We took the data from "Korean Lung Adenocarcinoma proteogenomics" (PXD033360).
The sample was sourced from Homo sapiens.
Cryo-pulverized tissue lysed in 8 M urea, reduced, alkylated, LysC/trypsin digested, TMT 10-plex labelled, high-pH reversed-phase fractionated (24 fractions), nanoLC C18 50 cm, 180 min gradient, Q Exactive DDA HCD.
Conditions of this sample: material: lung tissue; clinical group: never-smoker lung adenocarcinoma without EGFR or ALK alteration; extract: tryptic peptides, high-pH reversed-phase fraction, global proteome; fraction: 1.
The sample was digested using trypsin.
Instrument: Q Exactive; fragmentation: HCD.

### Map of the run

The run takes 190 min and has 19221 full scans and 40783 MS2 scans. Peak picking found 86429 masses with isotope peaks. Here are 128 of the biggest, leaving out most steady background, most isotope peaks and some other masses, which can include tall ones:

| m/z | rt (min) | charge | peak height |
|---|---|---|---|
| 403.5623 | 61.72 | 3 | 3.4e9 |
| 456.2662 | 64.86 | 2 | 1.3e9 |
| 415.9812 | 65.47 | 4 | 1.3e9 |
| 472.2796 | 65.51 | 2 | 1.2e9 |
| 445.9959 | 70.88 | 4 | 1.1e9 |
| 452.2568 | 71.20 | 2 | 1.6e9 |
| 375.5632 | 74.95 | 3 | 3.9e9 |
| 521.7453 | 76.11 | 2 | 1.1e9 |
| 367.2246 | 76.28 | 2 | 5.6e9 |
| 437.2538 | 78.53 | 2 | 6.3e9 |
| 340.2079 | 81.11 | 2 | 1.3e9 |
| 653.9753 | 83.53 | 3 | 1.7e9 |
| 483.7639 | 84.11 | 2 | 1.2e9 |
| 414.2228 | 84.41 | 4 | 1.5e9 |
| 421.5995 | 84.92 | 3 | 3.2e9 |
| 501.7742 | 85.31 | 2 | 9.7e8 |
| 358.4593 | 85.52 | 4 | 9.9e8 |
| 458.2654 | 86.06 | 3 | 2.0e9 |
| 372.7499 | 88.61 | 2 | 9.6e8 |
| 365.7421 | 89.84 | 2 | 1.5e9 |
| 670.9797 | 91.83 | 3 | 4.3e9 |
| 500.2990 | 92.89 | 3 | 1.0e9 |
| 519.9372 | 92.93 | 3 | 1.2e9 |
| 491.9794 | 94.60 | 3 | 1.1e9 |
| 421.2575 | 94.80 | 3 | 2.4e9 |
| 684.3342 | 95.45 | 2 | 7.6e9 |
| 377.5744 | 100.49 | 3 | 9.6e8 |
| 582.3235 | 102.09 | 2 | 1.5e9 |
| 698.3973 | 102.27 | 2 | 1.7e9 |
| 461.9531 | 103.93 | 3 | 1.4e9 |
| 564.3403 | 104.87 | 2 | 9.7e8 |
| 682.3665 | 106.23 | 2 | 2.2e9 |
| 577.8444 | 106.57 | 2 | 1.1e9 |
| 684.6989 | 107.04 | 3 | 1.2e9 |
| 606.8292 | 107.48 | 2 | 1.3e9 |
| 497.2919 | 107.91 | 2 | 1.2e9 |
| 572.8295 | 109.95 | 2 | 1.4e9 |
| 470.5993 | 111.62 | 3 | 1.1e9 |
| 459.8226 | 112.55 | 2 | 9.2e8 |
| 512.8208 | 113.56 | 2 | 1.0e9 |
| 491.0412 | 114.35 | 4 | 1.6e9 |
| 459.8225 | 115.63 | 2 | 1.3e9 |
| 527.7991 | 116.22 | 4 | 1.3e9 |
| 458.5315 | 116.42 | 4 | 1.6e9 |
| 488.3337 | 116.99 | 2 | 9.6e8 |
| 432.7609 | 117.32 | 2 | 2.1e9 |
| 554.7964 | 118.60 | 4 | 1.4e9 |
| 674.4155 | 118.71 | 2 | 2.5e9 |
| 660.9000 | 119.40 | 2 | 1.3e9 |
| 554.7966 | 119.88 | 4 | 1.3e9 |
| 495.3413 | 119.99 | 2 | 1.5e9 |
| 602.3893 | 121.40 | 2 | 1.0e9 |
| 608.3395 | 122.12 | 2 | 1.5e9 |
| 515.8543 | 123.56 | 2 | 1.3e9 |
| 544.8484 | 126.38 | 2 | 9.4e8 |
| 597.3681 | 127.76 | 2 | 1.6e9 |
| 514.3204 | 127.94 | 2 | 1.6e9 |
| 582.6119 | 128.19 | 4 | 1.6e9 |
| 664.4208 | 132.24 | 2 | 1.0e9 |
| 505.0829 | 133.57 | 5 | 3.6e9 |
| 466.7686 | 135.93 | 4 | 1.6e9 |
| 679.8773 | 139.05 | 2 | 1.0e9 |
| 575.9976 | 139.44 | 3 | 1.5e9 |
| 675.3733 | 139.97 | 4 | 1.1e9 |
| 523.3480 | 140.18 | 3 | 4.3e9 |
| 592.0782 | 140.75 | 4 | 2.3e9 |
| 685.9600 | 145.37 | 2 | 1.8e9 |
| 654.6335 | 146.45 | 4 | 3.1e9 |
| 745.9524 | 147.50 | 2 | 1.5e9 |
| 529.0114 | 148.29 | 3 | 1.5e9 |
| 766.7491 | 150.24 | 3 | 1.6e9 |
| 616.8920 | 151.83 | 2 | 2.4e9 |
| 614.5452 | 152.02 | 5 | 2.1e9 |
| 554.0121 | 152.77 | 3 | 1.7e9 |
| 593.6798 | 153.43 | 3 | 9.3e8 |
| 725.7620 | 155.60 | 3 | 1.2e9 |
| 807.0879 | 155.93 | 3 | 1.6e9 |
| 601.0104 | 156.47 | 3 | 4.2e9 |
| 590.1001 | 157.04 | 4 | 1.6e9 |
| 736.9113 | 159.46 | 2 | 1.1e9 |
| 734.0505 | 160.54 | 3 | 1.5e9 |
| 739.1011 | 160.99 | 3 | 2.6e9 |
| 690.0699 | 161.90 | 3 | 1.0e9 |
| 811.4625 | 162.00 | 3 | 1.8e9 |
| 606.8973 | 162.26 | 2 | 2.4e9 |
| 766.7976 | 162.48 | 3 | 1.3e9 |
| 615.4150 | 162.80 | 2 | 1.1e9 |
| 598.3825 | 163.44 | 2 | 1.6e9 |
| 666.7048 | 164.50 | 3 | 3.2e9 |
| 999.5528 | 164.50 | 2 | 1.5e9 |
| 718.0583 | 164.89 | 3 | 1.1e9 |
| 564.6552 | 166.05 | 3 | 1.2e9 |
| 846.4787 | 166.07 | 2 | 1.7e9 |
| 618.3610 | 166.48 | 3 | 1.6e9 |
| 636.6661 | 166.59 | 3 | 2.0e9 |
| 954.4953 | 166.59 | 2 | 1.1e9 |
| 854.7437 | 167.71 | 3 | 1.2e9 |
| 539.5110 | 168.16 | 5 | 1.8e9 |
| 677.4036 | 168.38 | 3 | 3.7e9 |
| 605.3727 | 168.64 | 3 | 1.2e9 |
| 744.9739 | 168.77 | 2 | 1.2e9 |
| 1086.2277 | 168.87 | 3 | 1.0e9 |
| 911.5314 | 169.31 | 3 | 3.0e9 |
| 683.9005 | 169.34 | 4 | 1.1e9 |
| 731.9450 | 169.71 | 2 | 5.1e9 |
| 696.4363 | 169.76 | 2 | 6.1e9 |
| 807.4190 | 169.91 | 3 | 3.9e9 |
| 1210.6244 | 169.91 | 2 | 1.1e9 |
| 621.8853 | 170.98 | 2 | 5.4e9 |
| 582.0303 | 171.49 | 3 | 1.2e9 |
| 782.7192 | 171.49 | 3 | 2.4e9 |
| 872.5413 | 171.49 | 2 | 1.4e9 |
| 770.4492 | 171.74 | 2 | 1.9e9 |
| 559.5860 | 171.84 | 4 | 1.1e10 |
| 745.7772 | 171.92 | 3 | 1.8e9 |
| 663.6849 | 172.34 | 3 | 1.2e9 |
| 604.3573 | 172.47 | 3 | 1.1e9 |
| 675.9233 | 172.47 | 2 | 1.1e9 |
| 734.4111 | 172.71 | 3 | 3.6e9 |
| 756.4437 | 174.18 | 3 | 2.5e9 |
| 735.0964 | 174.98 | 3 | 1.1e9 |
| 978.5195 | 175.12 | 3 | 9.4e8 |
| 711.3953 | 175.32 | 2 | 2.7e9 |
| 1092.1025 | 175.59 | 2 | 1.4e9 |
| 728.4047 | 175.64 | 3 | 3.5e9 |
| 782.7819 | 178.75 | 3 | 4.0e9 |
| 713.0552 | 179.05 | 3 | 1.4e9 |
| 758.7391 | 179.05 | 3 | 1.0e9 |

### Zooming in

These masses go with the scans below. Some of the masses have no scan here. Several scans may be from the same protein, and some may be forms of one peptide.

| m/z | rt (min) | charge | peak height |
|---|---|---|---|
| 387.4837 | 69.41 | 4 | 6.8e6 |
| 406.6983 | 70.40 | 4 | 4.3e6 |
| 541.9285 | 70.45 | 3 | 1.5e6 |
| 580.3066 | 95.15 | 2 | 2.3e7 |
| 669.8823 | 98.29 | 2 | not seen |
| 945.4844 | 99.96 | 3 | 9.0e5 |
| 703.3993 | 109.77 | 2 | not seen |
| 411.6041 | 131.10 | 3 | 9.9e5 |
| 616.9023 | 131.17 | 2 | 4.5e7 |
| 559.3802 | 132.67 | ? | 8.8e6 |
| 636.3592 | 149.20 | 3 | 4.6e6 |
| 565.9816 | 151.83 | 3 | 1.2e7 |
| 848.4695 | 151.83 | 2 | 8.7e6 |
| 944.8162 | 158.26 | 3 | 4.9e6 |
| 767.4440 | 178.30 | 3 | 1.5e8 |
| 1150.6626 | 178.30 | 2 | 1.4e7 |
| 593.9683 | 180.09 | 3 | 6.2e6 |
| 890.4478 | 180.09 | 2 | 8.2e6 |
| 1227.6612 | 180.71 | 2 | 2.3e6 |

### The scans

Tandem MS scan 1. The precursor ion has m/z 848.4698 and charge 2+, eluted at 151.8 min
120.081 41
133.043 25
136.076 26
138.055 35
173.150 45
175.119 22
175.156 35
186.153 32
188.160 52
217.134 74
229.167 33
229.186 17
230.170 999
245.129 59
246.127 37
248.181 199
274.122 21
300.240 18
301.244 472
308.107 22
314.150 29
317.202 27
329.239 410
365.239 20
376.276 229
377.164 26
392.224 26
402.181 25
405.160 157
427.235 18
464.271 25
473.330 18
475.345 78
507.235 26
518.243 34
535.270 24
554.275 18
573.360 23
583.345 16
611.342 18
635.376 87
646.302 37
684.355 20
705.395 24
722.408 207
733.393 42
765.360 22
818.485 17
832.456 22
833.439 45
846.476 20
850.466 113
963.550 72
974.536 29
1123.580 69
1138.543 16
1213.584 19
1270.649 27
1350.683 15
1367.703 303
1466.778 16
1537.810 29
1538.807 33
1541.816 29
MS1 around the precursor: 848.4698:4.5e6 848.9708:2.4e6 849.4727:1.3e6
What each peak is:
y1 +K(+229.16) 376.276
y2 +V 475.345
y3 +C(+57.02) 635.376
y4 +S 722.408
y5 +Q 850.466
y6 +L 963.550
y7 +C(+57.02) 1123.580
y8 +F 1270.649
y9 +P 1367.703
y9++ 684.355
b1 +(+229.16)-V 329.239
b3 +PF 573.360
b4 +C(+57.02) 733.393
b5 +L 846.476
b6 +Q 974.536
y5-H2O 832.456
y5-NH3 833.439
y9-NH3 1350.683
a1 301.244
a4 705.395
a5 818.485
int. PF-CO 217.134
int. PF 245.129
int. C(+57.02)L-CO 246.127
int. C(+57.02)L 274.122
int. FC(+57.02) 308.107
int. C(+57.02)LQ 402.181
int. PFC(+57.02) 405.160
int. PFC(+57.02)L 518.243
int. PFC(+57.02)LQ 646.302
imm F 120.081
imm C(cam) 133.043
tag ion 230.170
Proposed peptide: (+229.16)-VPFC(+57.02)LQSC(+57.02)VK(+229.16)
Chance of being right: 99%
Also possible: n/a
Protein: Glutaminase kidney isoform, mitochondrial (GLS, O94925)

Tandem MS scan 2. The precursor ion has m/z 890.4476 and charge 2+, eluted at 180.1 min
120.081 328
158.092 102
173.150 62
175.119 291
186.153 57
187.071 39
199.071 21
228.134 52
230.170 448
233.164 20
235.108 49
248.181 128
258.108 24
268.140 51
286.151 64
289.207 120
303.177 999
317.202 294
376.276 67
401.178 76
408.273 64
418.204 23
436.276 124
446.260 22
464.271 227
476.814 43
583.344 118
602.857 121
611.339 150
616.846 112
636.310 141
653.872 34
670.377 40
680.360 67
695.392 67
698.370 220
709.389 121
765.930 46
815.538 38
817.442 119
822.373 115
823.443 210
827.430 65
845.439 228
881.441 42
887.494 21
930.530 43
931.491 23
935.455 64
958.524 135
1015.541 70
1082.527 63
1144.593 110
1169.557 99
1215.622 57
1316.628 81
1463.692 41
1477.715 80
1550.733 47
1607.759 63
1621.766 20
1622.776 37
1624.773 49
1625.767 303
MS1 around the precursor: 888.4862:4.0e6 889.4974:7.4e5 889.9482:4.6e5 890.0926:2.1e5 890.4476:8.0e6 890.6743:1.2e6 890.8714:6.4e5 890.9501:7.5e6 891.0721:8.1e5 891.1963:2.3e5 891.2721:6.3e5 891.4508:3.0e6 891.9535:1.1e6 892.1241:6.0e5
What each peak is:
y1 +R 175.119
y3 +GA 303.177
y4 +D 418.204
y6 +AF 636.310
y8 +GE 822.373
y9 +L 935.455
y10 +F 1082.527
y11 +S 1169.557
y12 +F 1316.628
y13 +F 1463.692
b1 +(+229.16)-S 317.202
b2 +F 464.271
b3 +F 611.339
b4 +S 698.370
b5 +F 845.439
b6 +L 958.524
b7 +G 1015.541
b8 +E 1144.593
b9 +A 1215.622
b11 +FD 1477.715
y1-NH3 158.092
y3-NH3 286.151
y4-NH3 401.178
b2-H2O 446.260
b4-H2O 680.360
b5-H2O 827.430
a1 289.207
a2 436.276
a3 583.344
a4 670.377
a5 817.442
a6 930.530
p-H2O++ 881.441
int. GE 187.071
int. FS 235.108
int. GEA 258.108
imm F 120.081
tag ion 230.170
Proposed peptide: (+229.16)-SFFSFLGEAFDGAR
Chance of being right: 99%
Also possible: n/a
Protein: Serum amyloid A-1 protein (SAA1, P0DJI8) (or a close relative)

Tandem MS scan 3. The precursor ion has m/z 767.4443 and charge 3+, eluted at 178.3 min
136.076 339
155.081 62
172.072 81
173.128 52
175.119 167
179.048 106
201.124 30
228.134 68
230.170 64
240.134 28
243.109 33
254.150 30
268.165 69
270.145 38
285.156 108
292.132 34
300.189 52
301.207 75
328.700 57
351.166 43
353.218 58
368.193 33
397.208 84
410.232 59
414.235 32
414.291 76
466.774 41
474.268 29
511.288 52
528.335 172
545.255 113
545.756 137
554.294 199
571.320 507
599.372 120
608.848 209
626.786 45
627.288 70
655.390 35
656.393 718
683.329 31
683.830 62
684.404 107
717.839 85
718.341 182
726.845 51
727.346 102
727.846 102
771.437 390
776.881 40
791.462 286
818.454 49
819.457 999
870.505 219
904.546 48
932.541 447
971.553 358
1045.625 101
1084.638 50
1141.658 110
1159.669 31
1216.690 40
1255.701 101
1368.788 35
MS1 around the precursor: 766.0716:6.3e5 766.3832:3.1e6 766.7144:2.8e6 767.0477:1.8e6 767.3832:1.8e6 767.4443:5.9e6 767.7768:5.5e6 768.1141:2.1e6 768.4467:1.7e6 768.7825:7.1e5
What each peak is:
y1 +R 175.119
y4 +GLE 474.268
y5 +P 571.320
y6 +I 684.404
y7 +S 771.437
y8 +V 870.505
y9 +T 971.553
y10 +L 1084.638
y11 +G 1141.658
y12 +N 1255.701
y13 +L 1368.788
b1 +(+229.16)-A 301.207
b2 +L 414.291
b3 +N 528.335
b4 +A 599.372
b5 +G 656.393
b6 +Y 819.457
b7 +I 932.541
b8 +L 1045.625
b9 +N 1159.669
b10 +G 1216.690
y5-NH3 554.294
a6 791.462
a7 904.546
int. PG 155.081
int. NG 172.072
int. TV-CO 173.128
int. TV 201.124
int. LN 228.134
int. NAG 243.109
int. IPG 268.165
int. LNG 285.156
int. VSI 300.189
int. PGLE 397.208
imm Y 136.076
tag ion 230.170
Proposed peptide: (+229.16)-ALNAGYILNGLTVSIPGLER
Chance of being right: 99%
Also possible: n/a
Protein: Coatomer subunit gamma-1 (COPG1, Q9Y678)

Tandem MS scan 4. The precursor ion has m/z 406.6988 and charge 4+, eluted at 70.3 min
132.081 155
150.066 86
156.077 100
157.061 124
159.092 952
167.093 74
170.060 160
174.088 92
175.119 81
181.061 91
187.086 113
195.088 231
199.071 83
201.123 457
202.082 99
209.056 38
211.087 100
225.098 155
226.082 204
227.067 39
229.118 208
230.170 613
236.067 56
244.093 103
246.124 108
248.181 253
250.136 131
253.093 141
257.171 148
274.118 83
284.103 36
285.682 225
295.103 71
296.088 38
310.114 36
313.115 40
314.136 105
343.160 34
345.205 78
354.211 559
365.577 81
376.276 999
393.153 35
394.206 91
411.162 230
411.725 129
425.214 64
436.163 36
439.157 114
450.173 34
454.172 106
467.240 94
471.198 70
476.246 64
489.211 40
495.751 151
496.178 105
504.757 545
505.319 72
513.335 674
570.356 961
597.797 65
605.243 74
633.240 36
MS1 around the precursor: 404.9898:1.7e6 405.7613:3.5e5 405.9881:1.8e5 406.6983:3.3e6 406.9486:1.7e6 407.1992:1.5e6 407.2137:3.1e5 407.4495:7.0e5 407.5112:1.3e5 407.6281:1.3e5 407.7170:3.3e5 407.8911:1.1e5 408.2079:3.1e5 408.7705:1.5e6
What each peak is:
y1 +K(+229.16) 376.276
y2 +H 513.335
y2++ 257.171
y3 +G 570.356
y3++ 285.682
y4++ +H 354.211
y5++ +D 411.725
y6++ +E 476.246
y7++ +G 504.757
y8++ +W 597.797
b2 +VE 229.118
b3 +N 343.160
y6-H2O++ 467.240
y7-H2O++ 495.751
a2 201.123
int. HG-CO 167.093
int. NS-CO 174.088
int. HG 195.088
int. NS 202.082
int. DH-CO 225.098
int. EN-H2O 226.082
int. EN 244.093
int. SW-CO 246.124
int. DH 253.093
int. SW 274.118
int. DHG 310.114
int. GEDH 439.157
imm W 159.092
tag ion 230.170
Proposed peptide: VENSWGEDHGHK(+229.16)
Chance of being right: 99%
Also possible: n/a
Protein: Bleomycin hydrolase (BLMH, Q13867)

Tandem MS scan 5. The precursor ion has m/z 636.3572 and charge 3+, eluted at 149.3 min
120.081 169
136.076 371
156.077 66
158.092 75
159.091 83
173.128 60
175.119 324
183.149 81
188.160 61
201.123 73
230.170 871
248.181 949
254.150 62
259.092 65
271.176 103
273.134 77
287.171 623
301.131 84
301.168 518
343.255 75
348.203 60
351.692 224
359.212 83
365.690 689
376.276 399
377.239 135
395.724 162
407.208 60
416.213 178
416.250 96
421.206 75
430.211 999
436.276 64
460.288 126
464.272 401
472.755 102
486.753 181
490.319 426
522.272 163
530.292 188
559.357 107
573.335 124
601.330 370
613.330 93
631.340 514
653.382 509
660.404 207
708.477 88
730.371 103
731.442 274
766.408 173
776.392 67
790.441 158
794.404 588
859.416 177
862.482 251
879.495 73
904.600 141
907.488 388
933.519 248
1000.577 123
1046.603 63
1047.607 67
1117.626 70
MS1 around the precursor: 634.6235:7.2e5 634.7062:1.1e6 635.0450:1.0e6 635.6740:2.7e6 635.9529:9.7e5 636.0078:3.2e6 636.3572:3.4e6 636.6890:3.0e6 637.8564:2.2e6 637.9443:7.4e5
What each peak is:
y1 +K(+229.16) 376.276
y2 +N 490.319
y3 +Y 653.382
y4 +H 790.441
y4++ 395.724
y6 +PL 1000.577
b1 +(+229.16)-W 416.250
b2 +N 530.292
b3 +T 631.340
b4 +Y 794.404
b5 +I 907.488
b7 +PL 1117.626
b3-H2O 613.330
b4-H2O 776.392
a4 766.408
a5 879.495
int. PLH 348.203
imm Y 136.076
imm W 159.091
tag ion 230.170
Proposed peptide: (+229.16)-WNTYIPLHYNK(+229.16)
Chance of being right: 99%
Also possible: n/a
Protein: Starch-binding domain-containing protein 1 (STBD1, O95210)
Probable co-eluting peptide: (+229.16)-FSHEEIAMATVTALR (3+), giving y1 175.119, y4 460.288, b2 464.272, y5 559.357, b3 601.330, y6 660.404, b4 730.371, y7 731.442, b5 859.416, y8 862.482, y9 933.519, y10 1046.603

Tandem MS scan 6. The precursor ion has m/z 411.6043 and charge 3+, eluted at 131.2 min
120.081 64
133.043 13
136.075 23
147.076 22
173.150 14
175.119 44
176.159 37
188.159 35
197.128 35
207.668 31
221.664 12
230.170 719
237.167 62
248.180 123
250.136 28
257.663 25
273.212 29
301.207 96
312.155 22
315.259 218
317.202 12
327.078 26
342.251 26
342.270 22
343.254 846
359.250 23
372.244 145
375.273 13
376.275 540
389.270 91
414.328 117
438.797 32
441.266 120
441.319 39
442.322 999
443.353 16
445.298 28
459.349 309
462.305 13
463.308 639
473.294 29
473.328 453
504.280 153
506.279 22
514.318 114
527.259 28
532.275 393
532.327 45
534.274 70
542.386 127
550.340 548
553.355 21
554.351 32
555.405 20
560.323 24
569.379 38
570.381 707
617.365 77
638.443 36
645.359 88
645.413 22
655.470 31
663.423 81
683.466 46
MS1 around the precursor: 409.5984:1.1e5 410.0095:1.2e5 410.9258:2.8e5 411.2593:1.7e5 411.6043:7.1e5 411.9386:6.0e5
What each peak is:
y1 +K(+229.16) 376.275
y2 +S 463.308
y3 +S 550.340
y4 +L 663.423
b1 +(+229.16)-L 343.254
b2 +V 442.322
b3 +Q 570.381
b4 +L 683.466
y1-NH3 359.250
y2-H2O 445.298
y3-H2O 532.327
y4-H2O 645.413
b3-NH3 553.355
a1 315.259
a2 414.328
a3 542.386
a4 655.470
tag ion 230.170
Proposed peptide: (+229.16)-LVQLSSK(+229.16)
Chance of being right: 99%
Also possible: n/a
Protein: Epidermal growth factor receptor kinase substrate 8-like protein 2 (EPS8L2, Q9H6S3)

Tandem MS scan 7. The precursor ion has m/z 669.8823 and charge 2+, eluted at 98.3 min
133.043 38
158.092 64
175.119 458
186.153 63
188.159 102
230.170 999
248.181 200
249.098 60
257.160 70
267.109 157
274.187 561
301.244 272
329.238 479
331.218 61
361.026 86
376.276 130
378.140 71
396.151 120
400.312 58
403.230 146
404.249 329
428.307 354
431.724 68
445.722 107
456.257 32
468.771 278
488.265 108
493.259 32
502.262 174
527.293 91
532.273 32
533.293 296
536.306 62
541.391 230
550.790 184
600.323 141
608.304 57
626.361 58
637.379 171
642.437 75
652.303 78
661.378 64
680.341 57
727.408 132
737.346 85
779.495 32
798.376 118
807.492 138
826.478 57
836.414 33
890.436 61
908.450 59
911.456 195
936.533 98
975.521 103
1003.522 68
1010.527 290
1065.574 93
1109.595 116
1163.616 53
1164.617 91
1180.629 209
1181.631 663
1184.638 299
What each peak is:
y1 +R 175.119
y2 +V 274.187
y3 +E 403.230
y4 +E 532.273
y6 +EH 798.376
y7 +L 911.456
y8 +V 1010.527
b1 +(+229.16)-V 329.238
b2 +V 428.307
b3 +L 541.391
b5 +EH 807.492
b5++ 404.249
b6 +E 936.533
b6++ 468.771
b7 +E 1065.574
b7++ 533.293
y1-NH3 158.092
y2-NH3 257.160
y5-NH3 652.303
a1 301.244
a2 400.312
a5 779.495
int. EH-H2O 249.098
int. EH 267.109
int. EHE-H2O 378.140
int. EHE 396.151
tag ion 230.170
Proposed peptide: (+229.16)-VVLEHEEVR
Chance of being right: 99%
Also possible: n/a
Protein: Coatomer subunit gamma-1 (COPG1, Q9Y678)

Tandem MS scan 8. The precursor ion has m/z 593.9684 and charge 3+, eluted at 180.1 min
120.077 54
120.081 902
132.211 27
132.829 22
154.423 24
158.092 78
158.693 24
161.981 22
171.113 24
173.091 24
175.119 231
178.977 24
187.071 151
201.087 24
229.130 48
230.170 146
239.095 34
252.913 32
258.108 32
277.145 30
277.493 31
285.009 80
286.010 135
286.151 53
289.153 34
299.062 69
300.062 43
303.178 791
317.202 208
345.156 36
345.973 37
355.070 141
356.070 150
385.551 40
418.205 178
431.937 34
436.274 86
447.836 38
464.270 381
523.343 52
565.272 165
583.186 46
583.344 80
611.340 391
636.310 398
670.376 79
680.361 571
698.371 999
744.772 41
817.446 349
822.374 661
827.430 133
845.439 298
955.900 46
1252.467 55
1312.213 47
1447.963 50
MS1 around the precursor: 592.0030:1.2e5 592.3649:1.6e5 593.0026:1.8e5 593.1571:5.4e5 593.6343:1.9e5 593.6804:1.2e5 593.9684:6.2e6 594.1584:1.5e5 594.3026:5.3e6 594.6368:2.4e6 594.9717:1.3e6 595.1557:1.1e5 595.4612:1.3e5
The same neutral mass as scan 2, at another charge and at about the same time. The peaks in common include scan 2's b3, b4, b5, y1, y3, y4, y6 and y8.
What each peak is:
y1 +R 175.119
y3 +GA 303.178
y4 +D 418.205
y5 +F 565.272
y6 +A 636.310
y8 +GE 822.374
b1 +(+229.16)-S 317.202
b2 +F 464.270
b3 +F 611.340
b4 +S 698.371
b5 +F 845.439
y1-NH3 158.092
y2-NH3 229.130
y3-NH3 286.151
b4-H2O 680.361
b5-H2O 827.430
a2 436.274
a3 583.344
a4 670.376
a5 817.446
int. LG 171.113
int. EA-CO 173.091
int. GE 187.071
int. EA 201.087
int. GEA 258.108
imm F 120.081
tag ion 230.170
Proposed peptide: (+229.16)-SFFSFLGEAFDGAR
Chance of being right: 99%
Also possible: n/a
Protein: Serum amyloid A-1 protein (SAA1, P0DJI8) (or a close relative)

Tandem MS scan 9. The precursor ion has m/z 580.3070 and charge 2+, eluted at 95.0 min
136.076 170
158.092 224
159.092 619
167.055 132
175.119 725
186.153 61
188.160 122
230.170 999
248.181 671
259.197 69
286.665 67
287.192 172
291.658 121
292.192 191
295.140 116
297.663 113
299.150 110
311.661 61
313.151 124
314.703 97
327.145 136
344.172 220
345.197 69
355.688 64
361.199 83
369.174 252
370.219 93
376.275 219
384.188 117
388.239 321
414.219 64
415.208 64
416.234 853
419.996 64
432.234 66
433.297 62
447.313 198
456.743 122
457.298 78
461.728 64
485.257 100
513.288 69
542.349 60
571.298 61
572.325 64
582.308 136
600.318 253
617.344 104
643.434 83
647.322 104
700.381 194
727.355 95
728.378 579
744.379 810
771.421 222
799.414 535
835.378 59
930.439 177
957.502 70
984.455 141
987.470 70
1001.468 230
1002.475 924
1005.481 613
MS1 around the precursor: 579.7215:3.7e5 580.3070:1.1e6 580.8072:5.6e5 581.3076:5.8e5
What each peak is:
y1 +R 175.119
y2 +W 361.199
y3 +A 432.234
y5 +SQ 647.322
y6 +P 744.379
b1 +(+229.16)-G 287.192
b2 +E 416.234
b3 +P 513.288
b4 +S 600.318
b5 +Q 728.378
b6 +A 799.414
y1-NH3 158.092
y2-NH3 344.172
y3-NH3 415.208
y6-NH3 727.355
b4-H2O 582.308
a1 259.197
a2 388.239
a4 572.325
a5 700.381
a6 771.421
p-H2O++ 571.298
int. PSQ-H2O 295.140
int. PSQ 313.151
int. PSQA 384.188
imm W 159.092
tag ion 230.170
Proposed peptide: (+229.16)-GEPSQAWR
Chance of being right: 99%
Also possible: n/a
Protein: Protein HID1 (HID1, Q8IV36)

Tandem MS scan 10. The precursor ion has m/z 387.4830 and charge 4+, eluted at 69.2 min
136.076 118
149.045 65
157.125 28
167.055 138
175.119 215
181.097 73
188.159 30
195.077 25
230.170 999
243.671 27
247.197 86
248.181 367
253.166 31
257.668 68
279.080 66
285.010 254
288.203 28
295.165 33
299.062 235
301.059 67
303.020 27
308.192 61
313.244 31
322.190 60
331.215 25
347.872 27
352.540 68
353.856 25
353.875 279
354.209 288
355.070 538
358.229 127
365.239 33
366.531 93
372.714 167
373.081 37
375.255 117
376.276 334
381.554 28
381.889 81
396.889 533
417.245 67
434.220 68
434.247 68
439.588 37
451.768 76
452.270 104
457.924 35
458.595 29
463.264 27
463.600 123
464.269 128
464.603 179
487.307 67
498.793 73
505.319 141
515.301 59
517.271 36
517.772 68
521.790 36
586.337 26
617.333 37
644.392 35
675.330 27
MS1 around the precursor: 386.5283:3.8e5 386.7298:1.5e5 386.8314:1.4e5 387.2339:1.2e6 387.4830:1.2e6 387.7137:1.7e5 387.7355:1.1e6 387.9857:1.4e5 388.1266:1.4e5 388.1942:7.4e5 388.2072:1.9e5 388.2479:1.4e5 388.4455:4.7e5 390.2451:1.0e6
What each peak is:
y1 +K(+229.16) 376.276
y2 +E 505.319
y2++ 253.166
y3++ +R 331.215
b1 +(+229.16)-Q 358.229
b2++ +R 257.668
b3++ +E 322.190
b6+++ +ELR 347.872
y2-H2O 487.307
y3-NH3 644.392
y7-NH3++ 586.337
b5-H2O++ 434.247
tag ion 230.170
Proposed peptide: (+229.16)-QREELREK(+229.16) selected as M+1
Chance of being right: 75%
Also possible: n/a
Protein: U4/U6.U5 tri-snRNP-associated protein 1 (SART1, O43290), if the peptide is right

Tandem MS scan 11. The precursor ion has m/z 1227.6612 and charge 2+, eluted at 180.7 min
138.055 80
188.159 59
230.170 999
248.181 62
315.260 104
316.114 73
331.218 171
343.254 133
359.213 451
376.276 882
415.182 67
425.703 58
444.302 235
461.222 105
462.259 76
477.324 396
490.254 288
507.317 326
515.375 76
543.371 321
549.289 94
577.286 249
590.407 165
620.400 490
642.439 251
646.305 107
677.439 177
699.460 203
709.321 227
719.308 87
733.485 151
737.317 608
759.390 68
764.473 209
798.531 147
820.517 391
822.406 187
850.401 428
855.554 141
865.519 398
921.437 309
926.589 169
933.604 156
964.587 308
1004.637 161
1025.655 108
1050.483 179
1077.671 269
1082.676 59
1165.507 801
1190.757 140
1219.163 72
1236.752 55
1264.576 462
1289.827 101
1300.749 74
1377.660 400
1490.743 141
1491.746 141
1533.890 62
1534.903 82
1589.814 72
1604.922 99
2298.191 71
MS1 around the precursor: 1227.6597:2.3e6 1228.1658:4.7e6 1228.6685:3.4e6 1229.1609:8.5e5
What each peak is:
y1 +K(+229.16) 376.276
y2 +T 477.324
y3 +L 590.407
y4 +S 677.439
y5 +S 764.473
y6 +T 865.519
y7 +V 964.587
y8 +I 1077.671
y9 +I 1190.757
y10 +V 1289.827
y12 +ED 1533.890
y13 +A 1604.922
b1 +(+229.16)-E 359.213
b2 +M 490.254
b3 +S 577.286
b4 +C(+57.02) 737.317
b5 +I 850.401
b6 +A 921.437
b7 +E 1050.483
b8 +D 1165.507
b9 +V 1264.576
b10 +I 1377.660
b11 +I 1490.743
b12 +V 1589.814
b4-H2O 719.308
a1 331.218
a2 462.259
a3 549.289
a4 709.321
a5 822.406
p-NH3++ 1219.163
int. AED 316.114
int. AEDV 415.182
tag ion 230.170
b11 isotope 1491.746
y12 isotope 1534.903
Proposed peptide: (+229.16)-EMSC(+57.02)IAEDVIIVTSSLTK(+229.16)
Chance of being right: 99%
Also possible: n/a
Protein: Coatomer subunit gamma-1 (COPG1, Q9Y678)

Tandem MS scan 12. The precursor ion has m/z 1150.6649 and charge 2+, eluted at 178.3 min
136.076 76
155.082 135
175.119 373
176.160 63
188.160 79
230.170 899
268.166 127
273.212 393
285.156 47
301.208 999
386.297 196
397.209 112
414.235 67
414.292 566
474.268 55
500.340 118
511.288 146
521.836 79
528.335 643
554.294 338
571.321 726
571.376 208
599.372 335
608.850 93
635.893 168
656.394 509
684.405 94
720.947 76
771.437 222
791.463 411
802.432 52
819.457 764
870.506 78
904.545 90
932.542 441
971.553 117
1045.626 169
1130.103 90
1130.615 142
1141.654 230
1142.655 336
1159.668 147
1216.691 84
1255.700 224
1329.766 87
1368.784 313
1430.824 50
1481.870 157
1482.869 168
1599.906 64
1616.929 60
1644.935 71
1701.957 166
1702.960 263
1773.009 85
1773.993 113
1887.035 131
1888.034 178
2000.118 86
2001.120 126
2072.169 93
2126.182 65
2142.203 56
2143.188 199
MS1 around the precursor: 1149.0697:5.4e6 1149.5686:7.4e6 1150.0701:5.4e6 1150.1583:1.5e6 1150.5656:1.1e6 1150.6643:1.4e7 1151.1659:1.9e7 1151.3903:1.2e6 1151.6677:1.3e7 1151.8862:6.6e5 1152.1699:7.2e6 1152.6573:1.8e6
The same neutral mass as scan 3, in a different charge state and at about the same time. Shared peaks include that scan's y5, y6, y7, y8, y9, y11, y12 and y13.
What each peak is:
y1 +R 175.119
y4 +GLE 474.268
y5 +P 571.321
y6 +I 684.405
y7 +S 771.437
y8 +V 870.506
y9 +T 971.553
y11 +GL 1141.654
y12 +N 1255.700
y13 +L 1368.784
y14 +I 1481.870
y15 +Y 1644.935
y16 +G 1701.957
y18 +NA 1887.035
y19 +L 2000.118
b1 +(+229.16)-A 301.208
b2 +L 414.292
b3 +N 528.335
b4 +A 599.372
b5 +G 656.394
b6 +Y 819.457
b7 +I 932.542
b8 +L 1045.626
b9 +N 1159.668
b10 +G 1216.691
b11 +L 1329.766
b12 +T 1430.824
b14 +VS 1616.929
y5-NH3 554.294
b6-NH3 802.432
b14-NH3 1599.906
a1 273.212
a2 386.297
a3 500.340
a4 571.376
a6 791.463
a7 904.545
int. PG 155.082
int. IPG 268.166
int. LNG 285.156
int. PGLE 397.209
imm Y 136.076
tag ion 230.170
y14 isotope 1482.869
y16 isotope 1702.960
y18 isotope 1888.034
y19 isotope 2001.120
Proposed peptide: (+229.16)-ALNAGYILNGLTVSIPGLER
Chance of being right: 99%
Also possible: n/a
Protein: Coatomer subunit gamma-1 (COPG1, Q9Y678)

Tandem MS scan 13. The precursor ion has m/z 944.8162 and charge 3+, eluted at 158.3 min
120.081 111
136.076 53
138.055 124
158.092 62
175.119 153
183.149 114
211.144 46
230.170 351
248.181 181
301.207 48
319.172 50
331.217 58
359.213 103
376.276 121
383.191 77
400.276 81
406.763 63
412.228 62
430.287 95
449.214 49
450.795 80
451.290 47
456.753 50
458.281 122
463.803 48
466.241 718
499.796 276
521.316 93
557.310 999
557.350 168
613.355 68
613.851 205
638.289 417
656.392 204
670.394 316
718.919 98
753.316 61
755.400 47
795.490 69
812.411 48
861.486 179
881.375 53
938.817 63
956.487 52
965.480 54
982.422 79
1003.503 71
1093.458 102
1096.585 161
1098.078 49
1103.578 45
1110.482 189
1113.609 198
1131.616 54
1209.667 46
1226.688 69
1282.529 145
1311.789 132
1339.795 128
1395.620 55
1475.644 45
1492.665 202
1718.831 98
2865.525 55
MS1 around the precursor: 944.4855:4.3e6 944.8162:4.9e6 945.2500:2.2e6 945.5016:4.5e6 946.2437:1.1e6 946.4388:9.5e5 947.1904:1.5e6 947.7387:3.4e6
What each peak is:
y1 +R 175.119
y3 +GS 319.172
y4 +F 466.241
y6 +GD 638.289
y7 +D 753.316
y8 +Q 881.375
y9 +T 982.422
y10 +Q 1110.482
y12 +GD 1282.529
y13 +L 1395.620
y14 +P 1492.665
y16 +LL 1718.831
b1 +(+229.16)-E 359.213
b2 +V 458.281
b3 +V 557.350
b5++ +VR 406.763
b7++ +AD 499.796
b8 +D 1113.609
b8++ 557.310
b9 +L 1226.688
b9++ 613.851
b10++ +L 670.394
b11++ +P 718.919
b14++ +LGD 861.486
y1-NH3 158.092
y4-NH3 449.214
y10-NH3 1093.458
y14-NH3 1475.644
b5-NH3 795.490
b8-NH3 1096.585
b9-NH3 1209.667
a1 331.217
a2 430.287
p-NH3+++ 938.817
int. LP-CO 183.149
int. LP 211.144
int. PLGD 383.191
imm F 120.081
tag ion 230.170
Proposed peptide: (+229.16)-EVVVRADDLLPLGDQTQDGDFGSR selected as M+1
Chance of being right: 99%
Also possible: n/a
Protein: U4/U6.U5 tri-snRNP-associated protein 1 (SART1, O43290)

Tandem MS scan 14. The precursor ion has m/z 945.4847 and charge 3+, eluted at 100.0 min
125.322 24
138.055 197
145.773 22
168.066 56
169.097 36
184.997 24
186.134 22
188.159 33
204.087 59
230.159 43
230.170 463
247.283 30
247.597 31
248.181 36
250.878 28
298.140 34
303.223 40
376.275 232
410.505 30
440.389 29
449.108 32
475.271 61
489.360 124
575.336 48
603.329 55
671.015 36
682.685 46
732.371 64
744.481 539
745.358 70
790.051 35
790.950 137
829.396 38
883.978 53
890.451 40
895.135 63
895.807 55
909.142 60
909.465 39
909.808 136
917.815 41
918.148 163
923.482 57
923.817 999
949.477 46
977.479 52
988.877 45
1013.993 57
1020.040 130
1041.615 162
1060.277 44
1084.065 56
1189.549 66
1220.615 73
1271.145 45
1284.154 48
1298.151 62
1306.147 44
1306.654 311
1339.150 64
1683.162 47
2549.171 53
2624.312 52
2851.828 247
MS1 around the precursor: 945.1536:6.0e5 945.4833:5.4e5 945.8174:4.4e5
What each peak is:
y1 +K(+229.16) 376.275
y2 +L 489.360
y5 +PGT 744.481
y8 +PAE 1041.615
y14++ 790.950
b3 +(+229.16)-TGS 475.271
b4 +Q 603.329
b5 +E 732.371
b8 +GTS 977.479
b10-CH4SO 1189.549
a1 303.223
a4 575.336
a8 949.477
p-CH4SO+++ 923.817
int. PAE 298.140
tag ion 230.170
Proposed peptide: (+229.16)-TGSQEGTSM(+15.99)EGSRPAAPAEPGTLK(+229.16) selected as M+1
Chance of being right: 90%
Also possible: n/a
Protein: Protein HID1 (HID1, Q8IV36)

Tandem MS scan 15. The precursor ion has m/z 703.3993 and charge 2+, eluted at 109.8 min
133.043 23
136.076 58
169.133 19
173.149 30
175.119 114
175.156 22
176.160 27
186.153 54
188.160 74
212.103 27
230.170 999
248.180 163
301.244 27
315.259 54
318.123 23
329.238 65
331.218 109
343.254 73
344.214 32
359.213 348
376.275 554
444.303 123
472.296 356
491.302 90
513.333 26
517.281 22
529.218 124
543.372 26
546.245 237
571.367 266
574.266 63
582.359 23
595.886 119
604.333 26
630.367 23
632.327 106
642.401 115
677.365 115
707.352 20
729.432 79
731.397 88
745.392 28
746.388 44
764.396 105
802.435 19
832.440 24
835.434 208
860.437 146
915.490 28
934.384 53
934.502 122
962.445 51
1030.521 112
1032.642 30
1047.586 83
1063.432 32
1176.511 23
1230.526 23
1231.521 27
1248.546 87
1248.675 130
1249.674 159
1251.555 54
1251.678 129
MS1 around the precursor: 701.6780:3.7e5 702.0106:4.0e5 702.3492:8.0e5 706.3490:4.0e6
What each peak is:
y1 +K(+229.16) 376.275
y2 +N(+0.98) 491.302
y4 +GE 677.365
y5 +S 764.396
y6 +A 835.434
y7 +V 934.502
y8 +L 1047.586
b1 +(+229.16)-E 359.213
b2 +L 472.296
b3 +V 571.367
b4 +A 642.401
b5 +S 729.432
b7 +GE 915.490
b8 +N(+0.98) 1030.521
y5-H2O 746.388
a1 331.218
a2 444.303
a3 543.372
tag ion 230.170
Proposed peptide: (+229.16)-ELVASGEN(+0.98)K(+229.16)
Chance of being right: 99%
Also possible: n/a
Protein: Glutaminase kidney isoform, mitochondrial (GLS, O94925)

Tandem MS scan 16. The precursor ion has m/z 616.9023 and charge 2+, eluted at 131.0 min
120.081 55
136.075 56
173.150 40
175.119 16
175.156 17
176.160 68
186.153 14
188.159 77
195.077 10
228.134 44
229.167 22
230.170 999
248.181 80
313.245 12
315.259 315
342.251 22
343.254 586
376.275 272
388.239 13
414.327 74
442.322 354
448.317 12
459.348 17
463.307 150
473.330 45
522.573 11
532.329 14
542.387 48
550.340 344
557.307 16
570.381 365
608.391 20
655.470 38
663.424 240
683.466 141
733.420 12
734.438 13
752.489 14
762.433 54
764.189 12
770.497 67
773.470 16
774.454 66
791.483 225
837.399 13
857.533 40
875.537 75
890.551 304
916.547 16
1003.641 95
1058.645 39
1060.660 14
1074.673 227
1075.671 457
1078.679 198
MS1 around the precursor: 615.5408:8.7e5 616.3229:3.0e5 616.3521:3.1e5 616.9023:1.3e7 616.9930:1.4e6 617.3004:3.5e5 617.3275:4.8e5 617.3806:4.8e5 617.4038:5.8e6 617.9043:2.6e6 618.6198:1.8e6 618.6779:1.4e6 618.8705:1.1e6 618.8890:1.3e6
Same neutral mass as scan 6, at another charge and at about the same time. The peaks in common include that scan's b1, b2, b3, b4, y1, y2, y3 and y4.
What each peak is:
y1 +K(+229.16) 376.275
y2 +S 463.307
y3 +S 550.340
y4 +L 663.424
y5 +Q 791.483
y6 +V 890.551
b1 +(+229.16)-L 343.254
b2 +V 442.322
b3 +Q 570.381
b4 +L 683.466
b5 +S 770.497
b6 +S 857.533
y3-H2O 532.329
y5-H2O 773.470
y5-NH3 774.454
b5-H2O 752.489
a1 315.259
a2 414.327
a3 542.387
a4 655.470
p-NH3++ 608.391
int. VQ 228.134
tag ion 230.170
Proposed peptide: (+229.16)-LVQLSSK(+229.16)
Chance of being right: 99%
Also possible: n/a
Protein: Epidermal growth factor receptor kinase substrate 8-like protein 2 (EPS8L2, Q9H6S3)

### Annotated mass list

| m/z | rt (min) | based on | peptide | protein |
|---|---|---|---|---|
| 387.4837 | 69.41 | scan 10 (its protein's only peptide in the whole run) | (+229.16)-QREELREK(+229.16) selected as M+1 (uncertain) | SART1, if the peptide is right (rests on one peptide) |
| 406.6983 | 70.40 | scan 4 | VENSWGEDHGHK(+229.16) | BLMH |
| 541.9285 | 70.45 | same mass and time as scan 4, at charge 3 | VENSWGEDHGHK(+229.16) | BLMH |
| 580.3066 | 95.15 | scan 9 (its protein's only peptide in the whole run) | (+229.16)-GEPSQAWR | HID1 (rests on one peptide) |
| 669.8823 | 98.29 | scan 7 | (+229.16)-VVLEHEEVR | COPG1 |
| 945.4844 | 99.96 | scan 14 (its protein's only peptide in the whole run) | (+229.16)-TGSQEGTSM(+15.99)EGSRPAAPAEPGTLK(+229.16) selected as M+1 | HID1 (rests on one peptide) |
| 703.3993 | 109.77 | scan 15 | (+229.16)-ELVASGEN(+0.98)K(+229.16) | GLS |
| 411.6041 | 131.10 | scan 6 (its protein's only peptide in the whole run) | (+229.16)-LVQLSSK(+229.16) | EPS8L2 (rests on one peptide) |
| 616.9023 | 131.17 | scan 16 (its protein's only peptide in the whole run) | (+229.16)-LVQLSSK(+229.16) | EPS8L2 (rests on one peptide) |
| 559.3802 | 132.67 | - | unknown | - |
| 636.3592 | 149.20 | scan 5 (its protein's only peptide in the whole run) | (+229.16)-WNTYIPLHYNK(+229.16) | STBD1 (rests on one peptide) |
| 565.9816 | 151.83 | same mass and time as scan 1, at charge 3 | (+229.16)-VPFC(+57.02)LQSC(+57.02)VK(+229.16) | GLS |
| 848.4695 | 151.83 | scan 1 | (+229.16)-VPFC(+57.02)LQSC(+57.02)VK(+229.16) | GLS |
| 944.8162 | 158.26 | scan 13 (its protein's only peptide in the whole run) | (+229.16)-EVVVRADDLLPLGDQTQDGDFGSR selected as M+1 | SART1 (rests on one peptide) |
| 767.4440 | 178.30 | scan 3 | (+229.16)-ALNAGYILNGLTVSIPGLER | COPG1 |
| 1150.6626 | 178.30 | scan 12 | (+229.16)-ALNAGYILNGLTVSIPGLER | COPG1 |
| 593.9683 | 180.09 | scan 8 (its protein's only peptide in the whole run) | (+229.16)-SFFSFLGEAFDGAR | SAA1 (or a close relative) (rests on one peptide) |
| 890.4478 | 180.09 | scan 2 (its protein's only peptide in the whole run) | (+229.16)-SFFSFLGEAFDGAR | SAA1 (or a close relative) (rests on one peptide) |
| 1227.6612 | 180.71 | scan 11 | (+229.16)-EMSC(+57.02)IAEDVIIVTSSLTK(+229.16) | COPG1 |

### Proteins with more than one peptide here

- Scans 1 and 15: 2 peptides of Glutaminase kidney isoform, mitochondrial (GLS, O94925). These scans cover residues 122-130 and 280-289 of its 669 residues.
- Scans 3, 7, 11 and 12: 3 peptides of Coatomer subunit gamma-1 (COPG1, Q9Y678). These scans cover residues 94-111, 480-488 and 541-560 of its 874 residues.
- Scans 9 and 14: 2 peptides of Protein HID1 (HID1, Q8IV36). These scans cover residues 591-614 and 657-664 of its 788 residues.